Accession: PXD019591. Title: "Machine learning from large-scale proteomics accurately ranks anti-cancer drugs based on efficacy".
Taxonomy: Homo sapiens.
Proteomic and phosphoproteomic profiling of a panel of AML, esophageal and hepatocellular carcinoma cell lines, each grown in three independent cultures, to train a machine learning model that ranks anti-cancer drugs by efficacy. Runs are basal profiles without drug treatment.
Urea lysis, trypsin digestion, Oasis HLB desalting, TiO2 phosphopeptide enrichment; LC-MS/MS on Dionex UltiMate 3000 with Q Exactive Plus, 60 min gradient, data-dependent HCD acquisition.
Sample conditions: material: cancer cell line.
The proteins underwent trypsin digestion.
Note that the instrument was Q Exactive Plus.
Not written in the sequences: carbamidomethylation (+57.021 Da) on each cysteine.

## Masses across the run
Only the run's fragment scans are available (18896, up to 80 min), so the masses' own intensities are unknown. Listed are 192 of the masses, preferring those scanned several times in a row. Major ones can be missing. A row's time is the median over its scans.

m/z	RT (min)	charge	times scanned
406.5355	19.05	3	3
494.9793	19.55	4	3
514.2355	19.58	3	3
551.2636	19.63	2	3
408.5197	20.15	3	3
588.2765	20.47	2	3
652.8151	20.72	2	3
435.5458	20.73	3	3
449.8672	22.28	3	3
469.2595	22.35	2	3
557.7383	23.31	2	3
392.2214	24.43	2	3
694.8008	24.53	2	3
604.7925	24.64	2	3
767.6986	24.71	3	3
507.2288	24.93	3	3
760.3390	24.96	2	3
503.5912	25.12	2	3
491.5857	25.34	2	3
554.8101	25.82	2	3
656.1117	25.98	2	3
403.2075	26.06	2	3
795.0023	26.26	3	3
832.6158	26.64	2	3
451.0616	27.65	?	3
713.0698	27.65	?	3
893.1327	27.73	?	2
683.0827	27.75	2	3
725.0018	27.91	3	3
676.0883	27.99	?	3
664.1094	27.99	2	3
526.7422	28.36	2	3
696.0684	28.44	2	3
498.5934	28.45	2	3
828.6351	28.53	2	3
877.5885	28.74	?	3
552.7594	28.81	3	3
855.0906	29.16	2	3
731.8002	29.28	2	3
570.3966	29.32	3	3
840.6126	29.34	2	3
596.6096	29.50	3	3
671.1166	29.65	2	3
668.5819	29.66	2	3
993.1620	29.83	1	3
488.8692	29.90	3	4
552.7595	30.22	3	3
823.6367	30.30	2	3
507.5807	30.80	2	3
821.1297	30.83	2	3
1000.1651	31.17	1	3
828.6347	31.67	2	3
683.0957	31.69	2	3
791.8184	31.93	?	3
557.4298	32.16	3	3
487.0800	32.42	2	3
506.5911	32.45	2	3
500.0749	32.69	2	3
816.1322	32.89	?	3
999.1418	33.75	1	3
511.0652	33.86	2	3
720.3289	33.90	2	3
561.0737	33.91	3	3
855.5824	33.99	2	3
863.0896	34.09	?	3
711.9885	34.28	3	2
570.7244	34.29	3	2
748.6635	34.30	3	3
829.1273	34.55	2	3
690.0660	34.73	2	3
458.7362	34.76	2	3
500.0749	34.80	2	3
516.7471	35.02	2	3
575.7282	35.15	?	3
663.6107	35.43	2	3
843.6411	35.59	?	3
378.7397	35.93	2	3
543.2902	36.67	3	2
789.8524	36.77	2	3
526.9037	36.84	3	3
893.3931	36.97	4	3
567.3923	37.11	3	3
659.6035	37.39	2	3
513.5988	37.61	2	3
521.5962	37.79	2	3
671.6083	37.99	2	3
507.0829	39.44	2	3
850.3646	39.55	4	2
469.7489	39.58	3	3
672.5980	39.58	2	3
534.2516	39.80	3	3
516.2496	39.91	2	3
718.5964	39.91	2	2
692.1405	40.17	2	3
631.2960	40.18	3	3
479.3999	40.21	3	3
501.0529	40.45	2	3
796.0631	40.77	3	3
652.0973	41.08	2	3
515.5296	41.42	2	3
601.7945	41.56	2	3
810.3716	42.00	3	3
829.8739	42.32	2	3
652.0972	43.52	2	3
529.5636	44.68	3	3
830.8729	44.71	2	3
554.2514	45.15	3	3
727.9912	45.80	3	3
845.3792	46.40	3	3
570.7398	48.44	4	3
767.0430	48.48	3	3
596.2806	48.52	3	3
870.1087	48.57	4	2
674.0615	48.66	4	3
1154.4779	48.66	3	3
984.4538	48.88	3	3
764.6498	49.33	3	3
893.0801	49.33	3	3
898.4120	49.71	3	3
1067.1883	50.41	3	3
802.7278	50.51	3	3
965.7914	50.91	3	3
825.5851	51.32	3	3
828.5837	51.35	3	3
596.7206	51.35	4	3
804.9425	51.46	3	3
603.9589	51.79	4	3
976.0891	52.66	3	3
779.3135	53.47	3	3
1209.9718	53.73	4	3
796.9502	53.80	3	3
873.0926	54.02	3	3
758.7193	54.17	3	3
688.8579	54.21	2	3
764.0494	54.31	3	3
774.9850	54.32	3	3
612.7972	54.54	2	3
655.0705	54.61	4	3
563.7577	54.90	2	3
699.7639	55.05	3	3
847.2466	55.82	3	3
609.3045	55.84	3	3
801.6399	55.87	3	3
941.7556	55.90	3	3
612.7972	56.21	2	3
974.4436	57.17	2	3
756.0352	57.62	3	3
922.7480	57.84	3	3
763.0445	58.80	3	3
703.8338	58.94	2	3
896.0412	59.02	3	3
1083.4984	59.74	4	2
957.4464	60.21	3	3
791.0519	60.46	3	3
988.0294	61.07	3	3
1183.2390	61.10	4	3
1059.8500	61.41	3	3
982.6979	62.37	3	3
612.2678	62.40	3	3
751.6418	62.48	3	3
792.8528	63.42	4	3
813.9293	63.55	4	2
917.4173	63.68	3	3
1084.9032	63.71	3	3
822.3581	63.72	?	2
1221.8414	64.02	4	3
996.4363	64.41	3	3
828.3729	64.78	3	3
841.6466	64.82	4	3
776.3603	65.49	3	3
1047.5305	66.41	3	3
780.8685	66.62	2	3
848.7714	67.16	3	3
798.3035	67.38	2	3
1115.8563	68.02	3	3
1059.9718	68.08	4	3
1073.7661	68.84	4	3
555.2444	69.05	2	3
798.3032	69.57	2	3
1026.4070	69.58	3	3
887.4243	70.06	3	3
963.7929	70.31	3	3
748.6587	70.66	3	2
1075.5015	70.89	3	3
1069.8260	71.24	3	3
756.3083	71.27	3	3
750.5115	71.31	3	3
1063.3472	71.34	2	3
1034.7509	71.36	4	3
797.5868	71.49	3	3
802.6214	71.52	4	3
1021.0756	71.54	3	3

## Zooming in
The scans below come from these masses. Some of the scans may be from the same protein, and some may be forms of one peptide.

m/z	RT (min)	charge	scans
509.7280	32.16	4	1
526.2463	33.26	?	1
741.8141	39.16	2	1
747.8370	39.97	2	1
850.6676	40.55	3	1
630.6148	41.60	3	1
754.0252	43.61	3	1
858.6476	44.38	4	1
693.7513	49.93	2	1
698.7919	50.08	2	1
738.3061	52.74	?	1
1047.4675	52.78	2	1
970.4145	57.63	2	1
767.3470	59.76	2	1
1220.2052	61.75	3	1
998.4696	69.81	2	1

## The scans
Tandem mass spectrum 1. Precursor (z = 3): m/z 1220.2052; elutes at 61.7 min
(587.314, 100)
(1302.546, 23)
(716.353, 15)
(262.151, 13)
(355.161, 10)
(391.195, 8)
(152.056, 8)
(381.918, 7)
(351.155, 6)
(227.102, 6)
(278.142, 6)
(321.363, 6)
Assignments: y2 +SR at 262.151; y3 +E at 391.195; y5 +PV at 587.314; y6 +E at 716.353; y12-H3PO4 at 1302.546; int(PE) at 227.102; int(PEQ) at 355.161
Sequence: APEPLGPADQSELGPEQLEAEVGESS[+79.9663]DEEPVESR isolated at M+1
Assignment confidence: 30%
Other contenders: APEPLGPADQSELGPEQLEAEVGES[+79.9663]SDEEPVESR isolated at M+1 30%
Too few site-determining ions to place the modification firmly.

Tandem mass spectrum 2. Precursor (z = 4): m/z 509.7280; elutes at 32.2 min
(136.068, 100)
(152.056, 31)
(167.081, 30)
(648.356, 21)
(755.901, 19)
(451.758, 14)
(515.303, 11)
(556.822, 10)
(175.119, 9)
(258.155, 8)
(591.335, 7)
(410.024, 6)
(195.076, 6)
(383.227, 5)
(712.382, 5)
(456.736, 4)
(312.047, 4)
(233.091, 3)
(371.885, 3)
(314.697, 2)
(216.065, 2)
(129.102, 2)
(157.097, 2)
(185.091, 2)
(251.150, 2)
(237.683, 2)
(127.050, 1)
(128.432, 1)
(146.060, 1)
Assignments: y1 +R at 175.119; y4 +PSR at 515.303; y4++ at 258.155; y5++ +I at 314.697; y6++ +H at 383.227; y7++ +H at 451.758; y9++ +PI at 556.822; y10-H3PO4++ at 591.335; y11-H3PO4++ at 648.356; y12-H3PO4++ at 712.382; y13-H3PO4++ at 755.901; b2-H3PO4 at 233.091
Sequence: YS[+79.9663]PSQNS[+79.9663]PIHHIPSRR
Assignment confidence: 95%
Other contenders: none

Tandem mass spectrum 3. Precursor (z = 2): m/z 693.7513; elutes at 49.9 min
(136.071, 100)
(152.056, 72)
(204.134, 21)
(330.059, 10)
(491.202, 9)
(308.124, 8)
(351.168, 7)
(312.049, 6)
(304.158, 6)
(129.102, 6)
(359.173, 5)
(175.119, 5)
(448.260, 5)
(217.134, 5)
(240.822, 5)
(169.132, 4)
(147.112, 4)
Assignments: y1 +K at 147.112; y2 +G at 204.134; y4 +LM at 448.260; b3 +SGY at 308.124; y1-H2O at 129.102; y9-H3PO4++ at 491.202
Sequence: SGYM[+15.9949]S[+79.9663]DSDLMGK
Assignment confidence: 55%
Other contenders: SGYMS[+79.9663]DSDLM[+15.9949]GK 20%; SGYMSDS[+79.9663]DLM[+15.9949]GK 10%
Too few site-determining ions to place the modification firmly.

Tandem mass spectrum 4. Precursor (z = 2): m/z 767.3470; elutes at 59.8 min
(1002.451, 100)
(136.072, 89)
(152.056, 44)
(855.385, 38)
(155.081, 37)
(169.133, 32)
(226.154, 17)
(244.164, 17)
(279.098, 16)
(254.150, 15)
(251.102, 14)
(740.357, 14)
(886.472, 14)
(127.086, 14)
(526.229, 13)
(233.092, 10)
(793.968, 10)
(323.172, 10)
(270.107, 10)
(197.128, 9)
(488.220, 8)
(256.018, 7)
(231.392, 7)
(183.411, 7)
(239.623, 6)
Assignments: y2 +PK at 244.164; y4 +TT[+79.9663] at 526.229; y6 +LT at 740.357; y7 +D at 855.385; y8 +F at 1002.451; b2 +YD at 279.098; y2-H2O at 226.154; a2 at 251.102; int(GPV) at 254.150; int(DGP) at 270.107
Sequence: YDGPVFDLTTT[+79.9663]PK
Assignment confidence: 65%
Other contenders: YDGPVFDLTT[+79.9663]TPK 30%
Too few site-determining ions to place the modification firmly.

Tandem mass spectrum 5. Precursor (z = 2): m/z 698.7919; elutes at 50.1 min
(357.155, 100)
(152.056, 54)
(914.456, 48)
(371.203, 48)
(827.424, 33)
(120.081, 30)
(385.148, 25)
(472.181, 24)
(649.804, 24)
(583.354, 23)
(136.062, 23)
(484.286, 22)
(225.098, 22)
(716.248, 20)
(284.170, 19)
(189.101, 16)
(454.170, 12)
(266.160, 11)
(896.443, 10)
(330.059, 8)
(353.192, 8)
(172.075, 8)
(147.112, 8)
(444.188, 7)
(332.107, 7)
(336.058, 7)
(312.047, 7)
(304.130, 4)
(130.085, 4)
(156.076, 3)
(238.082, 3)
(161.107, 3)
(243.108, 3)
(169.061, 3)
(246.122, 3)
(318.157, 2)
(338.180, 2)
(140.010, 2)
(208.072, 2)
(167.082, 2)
Assignments: y1 +K at 147.112; y2 +H at 284.170; y3 +S at 371.203; y4 +I at 484.286; y5 +V at 583.354; y7 +ED at 827.424; y8 +S at 914.456; b2 +[-17.0265]-QG at 169.061; b3 +S[+79.9663] at 336.058; y1-NH3 at 130.085; y2-H2O at 266.160; y3-H2O at 353.192; y8-H2O at 896.443; b3-H3PO4 at 238.082; b4-H3PO4 at 385.148; b5-H3PO4 at 472.181; b7-H3PO4 at 716.248; precursor-H3PO4++ at 649.804; int(SH) at 225.098; int(SED) at 332.107; int(ISH) at 338.180; imm. F at 120.081
Sequence: [-17.0265]-QGS[+79.9663]FSEDVISHK
Assignment confidence: 99%
Other contenders: none

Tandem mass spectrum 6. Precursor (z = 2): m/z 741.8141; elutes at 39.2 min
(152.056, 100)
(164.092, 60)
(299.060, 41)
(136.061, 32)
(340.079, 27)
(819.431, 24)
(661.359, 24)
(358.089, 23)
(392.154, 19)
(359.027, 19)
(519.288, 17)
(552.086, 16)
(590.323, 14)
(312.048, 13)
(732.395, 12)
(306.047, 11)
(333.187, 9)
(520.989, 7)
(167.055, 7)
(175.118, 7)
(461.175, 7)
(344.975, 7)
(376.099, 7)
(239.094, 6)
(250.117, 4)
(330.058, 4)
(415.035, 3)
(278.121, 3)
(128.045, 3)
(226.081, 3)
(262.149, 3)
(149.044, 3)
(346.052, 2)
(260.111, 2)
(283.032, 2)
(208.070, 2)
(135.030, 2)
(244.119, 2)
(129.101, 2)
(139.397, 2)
Assignments: y1 +R at 175.118; y2 +S at 262.149; y3 +A at 333.187; y5 +SV at 519.288; y6 +A at 590.323; y7 +A at 661.359; y8 +A at 732.395; y9 +S at 819.431; b4-H3PO4 at 392.154
Sequence: [-17.0265]-QS[+79.9663]PNSSSAAASVASR
Assignment confidence: 80%
Other contenders: [-17.0265]-QSPNS[+79.9663]SSAAASVASR 10%; [-17.0265]-QSPNSS[+79.9663]SAAASVASR 10%
Too few site-determining ions to place the modification firmly.

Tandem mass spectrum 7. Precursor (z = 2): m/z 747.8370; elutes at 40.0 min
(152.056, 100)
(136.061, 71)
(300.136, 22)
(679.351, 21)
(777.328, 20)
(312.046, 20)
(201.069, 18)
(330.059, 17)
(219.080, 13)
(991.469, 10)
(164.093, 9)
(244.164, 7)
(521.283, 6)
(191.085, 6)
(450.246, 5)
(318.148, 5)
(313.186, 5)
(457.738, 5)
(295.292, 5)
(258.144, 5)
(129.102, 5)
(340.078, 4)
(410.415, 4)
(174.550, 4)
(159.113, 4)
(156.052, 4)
Assignments: y2 +PK at 244.164; y7 at 777.328; y9 +TL at 991.469; b2 +MS at 219.080; b3 +V at 318.148; y1-H2O at 129.102; y3-H3PO4 at 313.186; y4-H3PO4 at 450.246; y5-H3PO4 at 521.283; y7-H3PO4 at 679.351; b2-H2O at 201.069; b3-H2O at 300.136; a2 at 191.085; int(SVA) at 258.144
Sequence: MSVADTLGTAHS[+79.9663]PK
Assignment confidence: 95%
Other contenders: none

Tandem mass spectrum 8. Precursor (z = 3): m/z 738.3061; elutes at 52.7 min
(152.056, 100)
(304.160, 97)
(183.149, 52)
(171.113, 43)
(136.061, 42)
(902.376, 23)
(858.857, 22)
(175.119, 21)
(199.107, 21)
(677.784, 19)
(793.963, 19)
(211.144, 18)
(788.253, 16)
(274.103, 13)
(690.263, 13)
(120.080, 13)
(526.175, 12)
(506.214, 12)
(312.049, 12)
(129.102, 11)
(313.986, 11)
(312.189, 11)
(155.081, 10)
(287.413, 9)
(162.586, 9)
Assignments: y1 +R at 175.119; y2 +E at 304.160; y4 +SD at 506.214; y6 +S[+79.9663]D at 788.253; b2 +TP at 199.107; b3 +L at 312.189; y6-H3PO4 at 690.263; y12-H3PO4++ at 677.784; y15-H3PO4++ at 858.857; y16-H3PO4++ at 902.376; a2 at 171.113; int(PL-CO) at 183.149; int(PL) at 211.144; imm. F at 120.080
Sequence: TPLSFTNPLHSDDS[+79.9663]DSDER
Assignment confidence: 75%
Other contenders: TPLSFTNPLHSDDSDS[+79.9663]DER 10%
Too few site-determining ions to place the modification firmly.

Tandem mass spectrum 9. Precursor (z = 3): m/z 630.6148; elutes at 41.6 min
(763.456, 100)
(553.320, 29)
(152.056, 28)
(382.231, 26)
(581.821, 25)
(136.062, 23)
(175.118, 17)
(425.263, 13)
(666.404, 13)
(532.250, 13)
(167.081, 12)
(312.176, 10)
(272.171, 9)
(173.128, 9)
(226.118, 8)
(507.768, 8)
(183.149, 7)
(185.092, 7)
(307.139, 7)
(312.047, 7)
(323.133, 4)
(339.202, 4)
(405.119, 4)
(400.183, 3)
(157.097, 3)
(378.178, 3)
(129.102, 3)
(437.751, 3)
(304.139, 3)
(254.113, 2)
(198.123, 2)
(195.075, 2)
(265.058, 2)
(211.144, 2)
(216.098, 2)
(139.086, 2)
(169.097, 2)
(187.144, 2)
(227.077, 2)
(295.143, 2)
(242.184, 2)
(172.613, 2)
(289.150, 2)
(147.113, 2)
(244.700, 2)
Assignments: y1 +R at 175.118; y2 +H at 312.176; y3 +I at 425.263; y4 +Q at 553.320; y5 +L at 666.404; y6 +P at 763.456; y6++ at 382.231; y10++ at 581.821; y7-NH3++ at 437.751; b4-H3PO4 at 405.119; int(PS-CO) at 157.097; int(PS-H2O) at 167.081; int(PL-CO) at 183.149; int(PS) at 185.092; int(PQ-CO) at 198.123; int(PL) at 211.144; int(SQ) at 216.098; int(PQ) at 226.118; int(S[+79.9663]P) at 265.058; int(QPL) at 339.202; int(QPSS) at 400.183
Sequence: AS[+79.9663]PS[+79.9663]PQPSSQPLQIHR
Assignment confidence: 98%
Other contenders: none

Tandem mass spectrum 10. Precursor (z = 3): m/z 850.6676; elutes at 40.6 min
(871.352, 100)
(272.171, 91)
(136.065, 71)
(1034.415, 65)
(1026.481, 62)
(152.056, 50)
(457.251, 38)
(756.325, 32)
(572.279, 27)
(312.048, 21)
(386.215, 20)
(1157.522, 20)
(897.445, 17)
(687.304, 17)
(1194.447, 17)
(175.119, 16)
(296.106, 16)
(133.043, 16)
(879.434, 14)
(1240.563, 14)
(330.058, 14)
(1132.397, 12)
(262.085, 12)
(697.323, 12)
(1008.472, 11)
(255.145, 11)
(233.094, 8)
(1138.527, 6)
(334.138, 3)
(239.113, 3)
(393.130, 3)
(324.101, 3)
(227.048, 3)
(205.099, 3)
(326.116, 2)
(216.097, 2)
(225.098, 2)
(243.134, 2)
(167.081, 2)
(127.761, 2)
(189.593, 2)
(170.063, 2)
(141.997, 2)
Assignments: y1 +R at 175.119; y2 +P at 272.171; y3 +N at 386.215; y4 +A at 457.251; y5 +D at 572.279; y6 +D at 687.304; y9 +YDS[+79.9663] at 1132.397; b7 at 697.323; b9 +SL at 897.445; b10 +E at 1026.481; b11 +M at 1157.522; y2-NH3 at 255.145; y7-H3PO4 at 756.325; y8-H3PO4 at 871.352; y9-H3PO4 at 1034.415; y10-H3PO4 at 1194.447; b9-H2O at 879.434; b10-H2O at 1008.472; b12-H2O at 1240.563; int(MT-CO) at 205.099; int(SQ) at 216.097; int(HS) at 225.098; int(MT) at 233.094; int(TH) at 239.113; int(LE) at 243.134; int(TC) at 262.085; int(CY-CO) at 296.106; int(CY) at 324.101; imm. C(cam) at 133.043
Sequence: GSQVTHSSLEMTCYDS[+79.9663]DDANPR
Assignment confidence: 99%
Other contenders: none

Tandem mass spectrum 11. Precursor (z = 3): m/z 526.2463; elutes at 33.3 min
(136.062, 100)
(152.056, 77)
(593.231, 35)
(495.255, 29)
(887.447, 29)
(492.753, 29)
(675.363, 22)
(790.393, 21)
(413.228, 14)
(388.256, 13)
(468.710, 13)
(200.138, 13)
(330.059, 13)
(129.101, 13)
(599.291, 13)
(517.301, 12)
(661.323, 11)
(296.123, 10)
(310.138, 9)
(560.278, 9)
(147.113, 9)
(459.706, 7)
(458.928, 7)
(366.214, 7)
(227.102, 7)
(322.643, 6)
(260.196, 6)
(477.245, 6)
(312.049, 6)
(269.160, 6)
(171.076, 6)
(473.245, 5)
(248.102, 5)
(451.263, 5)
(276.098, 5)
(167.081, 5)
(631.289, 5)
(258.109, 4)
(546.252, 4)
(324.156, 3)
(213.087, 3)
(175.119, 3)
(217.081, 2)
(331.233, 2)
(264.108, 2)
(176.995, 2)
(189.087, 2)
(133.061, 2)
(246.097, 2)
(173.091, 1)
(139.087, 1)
Assignments: y1 +K at 147.113; y2 +L at 260.196; y3 +A at 331.233; y4 +G at 388.256; y5 +E at 517.301; y7 +SA at 675.363; y8 +D at 790.393; y9 +P at 887.447; y10++ +P at 492.753; b2 +KA at 200.138; b5 +S[+79.9663]PE at 593.231; y1-H2O at 129.101; b3-H3PO4 at 269.160; b4-H3PO4 at 366.214; b5-H3PO4 at 495.255; b11-H3PO4++ at 546.252; int(AEG) at 258.109; int(PPD) at 310.138; int(PEP) at 324.156
Sequence: KAS[+79.9663]PEPPDSAEGALK
Assignment confidence: 99%
Other contenders: none

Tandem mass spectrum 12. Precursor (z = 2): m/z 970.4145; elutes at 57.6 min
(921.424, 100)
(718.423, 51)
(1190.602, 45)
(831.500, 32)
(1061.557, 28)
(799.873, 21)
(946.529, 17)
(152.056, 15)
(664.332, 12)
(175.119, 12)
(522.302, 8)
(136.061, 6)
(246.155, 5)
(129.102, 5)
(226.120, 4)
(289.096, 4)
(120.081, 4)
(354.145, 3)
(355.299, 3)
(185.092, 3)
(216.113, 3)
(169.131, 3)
Assignments: y1 +R at 175.119; y2 +A at 246.155; y4 +YL at 522.302; y6 +PV at 718.423; y7 +L at 831.500; y8 +D at 946.529; y9 +D at 1061.557; y10 +E at 1190.602; y11++ +H at 664.332; y14-H3PO4++ at 799.873; a2 at 216.113; precursor-H3PO4++ at 921.424
Sequence: GWDS[+79.9663]SHEDDLPVYLAR
Assignment confidence: 75%
Other contenders: GWDSS[+79.9663]HEDDLPVYLAR 20%
Too few site-determining ions to place the modification firmly.

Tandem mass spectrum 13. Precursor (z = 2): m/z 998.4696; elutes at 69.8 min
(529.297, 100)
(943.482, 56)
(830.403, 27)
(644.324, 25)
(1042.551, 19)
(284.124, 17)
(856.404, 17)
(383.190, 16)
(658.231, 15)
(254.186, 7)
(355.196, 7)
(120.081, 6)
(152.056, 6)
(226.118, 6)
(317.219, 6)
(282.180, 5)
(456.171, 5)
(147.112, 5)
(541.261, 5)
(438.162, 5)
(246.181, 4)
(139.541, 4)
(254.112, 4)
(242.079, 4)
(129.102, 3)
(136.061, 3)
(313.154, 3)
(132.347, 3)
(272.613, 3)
Assignments: y1 +K at 147.112; y2 +V at 246.181; y3 +A at 317.219; y5 +PD at 529.297; y6 +D at 644.324; y7 +W at 830.403; y8 +I at 943.482; y9 +V at 1042.551; y1-H2O at 129.102; b3-H2O at 282.180; b6-H3PO4 at 541.261; b9-H3PO4 at 856.404; int(PDA) at 284.124; int(PDAV) at 383.190
Sequence: ISVGS[+79.9663]DSDLVIWDPDAVK
Assignment confidence: 40%
Other contenders: ISVGSDS[+79.9663]DLVIWDPDAVK 30%; IS[+79.9663]VGSDSDLVIWDPDAVK 25%
Too few site-determining ions to place the modification firmly.

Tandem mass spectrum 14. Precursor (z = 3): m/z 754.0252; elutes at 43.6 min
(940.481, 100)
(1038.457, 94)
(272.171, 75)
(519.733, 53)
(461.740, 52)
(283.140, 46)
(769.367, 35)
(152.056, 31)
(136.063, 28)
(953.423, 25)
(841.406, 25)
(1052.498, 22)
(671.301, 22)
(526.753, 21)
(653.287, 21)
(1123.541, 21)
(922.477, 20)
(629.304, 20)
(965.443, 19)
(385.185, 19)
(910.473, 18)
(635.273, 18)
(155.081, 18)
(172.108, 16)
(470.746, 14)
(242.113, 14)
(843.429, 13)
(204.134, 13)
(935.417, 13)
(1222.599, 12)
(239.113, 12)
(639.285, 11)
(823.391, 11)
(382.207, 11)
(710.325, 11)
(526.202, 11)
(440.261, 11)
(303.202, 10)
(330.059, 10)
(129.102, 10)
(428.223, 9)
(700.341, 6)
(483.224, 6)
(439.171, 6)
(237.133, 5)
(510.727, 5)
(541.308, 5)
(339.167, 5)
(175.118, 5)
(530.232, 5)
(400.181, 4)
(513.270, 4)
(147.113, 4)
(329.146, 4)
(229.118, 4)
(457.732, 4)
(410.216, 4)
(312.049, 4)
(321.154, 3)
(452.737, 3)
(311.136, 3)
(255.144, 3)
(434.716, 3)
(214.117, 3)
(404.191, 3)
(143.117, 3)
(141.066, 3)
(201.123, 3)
Assignments: y1 +R at 175.118; y2 +P at 272.171; y3 +S[+79.9663] at 439.171; y4 +S at 526.202; y5 +L at 639.285; y6 +A at 710.325; y10 at 1038.457; y10++ at 519.733; b10 at 841.406; b13 +PGQ at 1123.541; b14 +V at 1222.599; y2-NH3 at 255.144; y4-H3PO4 at 428.223; y5-H3PO4 at 541.308; y5-H2O++ at 311.136; y9-H3PO4 at 843.429; y10-H3PO4 at 940.481; y10-H3PO4++ at 470.746; y10-H2O++ at 510.727; y13-NH3++ at 653.287; b10-H2O at 823.391; a2 at 143.117; int(PG) at 155.081; int(LS) at 201.123; int(GPS) at 242.113; int(PGQ) at 283.140; int(GPSS) at 329.146; int(PGPS) at 339.167; int(PGQV) at 382.207; int(PGSSA) at 400.181
Sequence: VAPGPSSGSTPGQVPGSSALSS[+79.9663]PR
Assignment confidence: 90%
Other contenders: none

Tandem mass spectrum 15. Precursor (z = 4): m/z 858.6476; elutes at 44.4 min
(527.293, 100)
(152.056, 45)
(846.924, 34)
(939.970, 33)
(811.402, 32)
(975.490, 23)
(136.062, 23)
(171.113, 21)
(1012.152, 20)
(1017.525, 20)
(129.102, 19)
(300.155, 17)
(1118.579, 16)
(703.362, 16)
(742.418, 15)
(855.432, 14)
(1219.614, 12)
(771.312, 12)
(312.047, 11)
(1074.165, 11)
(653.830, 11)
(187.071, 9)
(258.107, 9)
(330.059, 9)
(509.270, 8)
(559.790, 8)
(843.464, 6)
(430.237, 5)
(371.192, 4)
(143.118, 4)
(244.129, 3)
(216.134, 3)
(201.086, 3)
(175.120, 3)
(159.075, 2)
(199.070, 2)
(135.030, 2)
Assignments: y1 +R at 175.120; y4 +PTG at 430.237; y5 +P at 527.293; y7 +SK at 742.418; y8 +T at 843.464; y10 +SS at 1017.525; y10++ at 509.270; y11 +T at 1118.579; y11++ at 559.790; y12 +T at 1219.614; y13++ +S at 653.830; y14++ +V at 703.362; y16++ +SE at 811.402; y17++ +A at 846.924; y19++ +SV at 939.970; y20++ +A at 975.490; b2 +LG at 171.113; b3 +E at 300.155; b4 +A at 371.192; b8-H3PO4 at 771.312; a2 at 143.118; int(AS) at 159.075; int(GE) at 187.071; int(EA) at 201.086; int(SK) at 216.134; int(DK) at 244.129; int(GEA) at 258.107
Sequence: LGEASDS[+79.9663]ELADADKASVASEVSTTSSTSKPPTGR
Assignment confidence: 60%
Other contenders: LGEAS[+79.9663]DSELADADKASVASEVSTTSSTSKPPTGR 35%
Too few site-determining ions to place the modification firmly.

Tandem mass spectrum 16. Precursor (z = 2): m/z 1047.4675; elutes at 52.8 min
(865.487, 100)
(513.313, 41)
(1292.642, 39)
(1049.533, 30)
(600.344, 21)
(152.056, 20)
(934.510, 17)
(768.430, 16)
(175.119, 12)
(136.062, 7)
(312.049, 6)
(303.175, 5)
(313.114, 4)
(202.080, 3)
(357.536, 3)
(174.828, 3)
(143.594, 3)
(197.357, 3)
Assignments: y1 +R at 175.119; y2 +Q at 303.175; y4 +PL at 513.313; y5 +S at 600.344; y7 +PA at 768.430; y8 +P at 865.487; b2 +NS at 202.080; y9-H3PO4 at 934.510; y10-H3PO4 at 1049.533; y12-H3PO4 at 1292.642
Sequence: NSTGGTSVGWDS[+79.9663]PPASPLQR
Assignment confidence: 99%
Other contenders: none

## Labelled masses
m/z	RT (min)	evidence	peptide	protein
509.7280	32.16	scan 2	YS[+79.9663]PSQNS[+79.9663]PIHHIPSRR	BCLAF1
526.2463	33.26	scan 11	KAS[+79.9663]PEPPDSAEGALK	IRF2BPL
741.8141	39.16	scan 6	[-17.0265]-QS[+79.9663]PNSSSAAASVASR (site uncertain)	IRF2BPL
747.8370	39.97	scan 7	MSVADTLGTAHS[+79.9663]PK	IRF2BPL
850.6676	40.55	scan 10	GSQVTHSSLEMTCYDS[+79.9663]DDANPR	NAV1
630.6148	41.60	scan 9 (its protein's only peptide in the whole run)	AS[+79.9663]PS[+79.9663]PQPSSQPLQIHR	EML4 (rests on one peptide)
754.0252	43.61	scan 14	VAPGPSSGSTPGQVPGSSALSS[+79.9663]PR	NAV1
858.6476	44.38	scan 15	LGEASDS[+79.9663]ELADADKASVASEVSTTSSTSKPPTGR (site uncertain)	CEP170
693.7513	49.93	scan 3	SGYM[+15.9949]S[+79.9663]DSDLMGK (site uncertain)	NAV1
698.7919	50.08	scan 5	[-17.0265]-QGS[+79.9663]FSEDVISHK	MACF1
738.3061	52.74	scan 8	TPLSFTNPLHSDDS[+79.9663]DSDER (site uncertain)	PTPN12
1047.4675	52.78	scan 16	NSTGGTSVGWDS[+79.9663]PPASPLQR	SNTA1
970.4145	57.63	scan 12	GWDS[+79.9663]SHEDDLPVYLAR (site uncertain)	DPYSL3
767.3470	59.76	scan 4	YDGPVFDLTTT[+79.9663]PK (site uncertain)	DPYSL3 (or a close relative)
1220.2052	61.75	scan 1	APEPLGPADQSELGPEQLEAEVGESS[+79.9663]DEEPVESR isolated at M+1 (only a guess)	CAVIN3, if the peptide is right
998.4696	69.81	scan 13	ISVGS[+79.9663]DSDLVIWDPDAVK (site uncertain)	DPYSL3 (or a close relative)

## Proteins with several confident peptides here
- Scans 3, 10 and 14: 3 peptides of Neuron navigator 1 (NAV1, Q8NEY1). These scans cover residues 281-302, 387-398 and 1361-1384 of its 1877 residues.
- Scans 4, 12 and 13: 3 peptides of Isoform LCRMP-4 of Dihydropyrimidinase-related protein 3 (DPYSL3, Q14195-2). These scans cover residues 7-22, 515-532 and 613-625 of its 684 residues. 2 of the peptides could also come from a close relative.
- Scans 6, 7 and 11: 3 peptides of Probable E3 ubiquitin-protein ligase IRF2BPL (IRF2BPL, Q9H1B7). These scans cover residues 214-228, 545-559 and 628-641 of its 796 residues.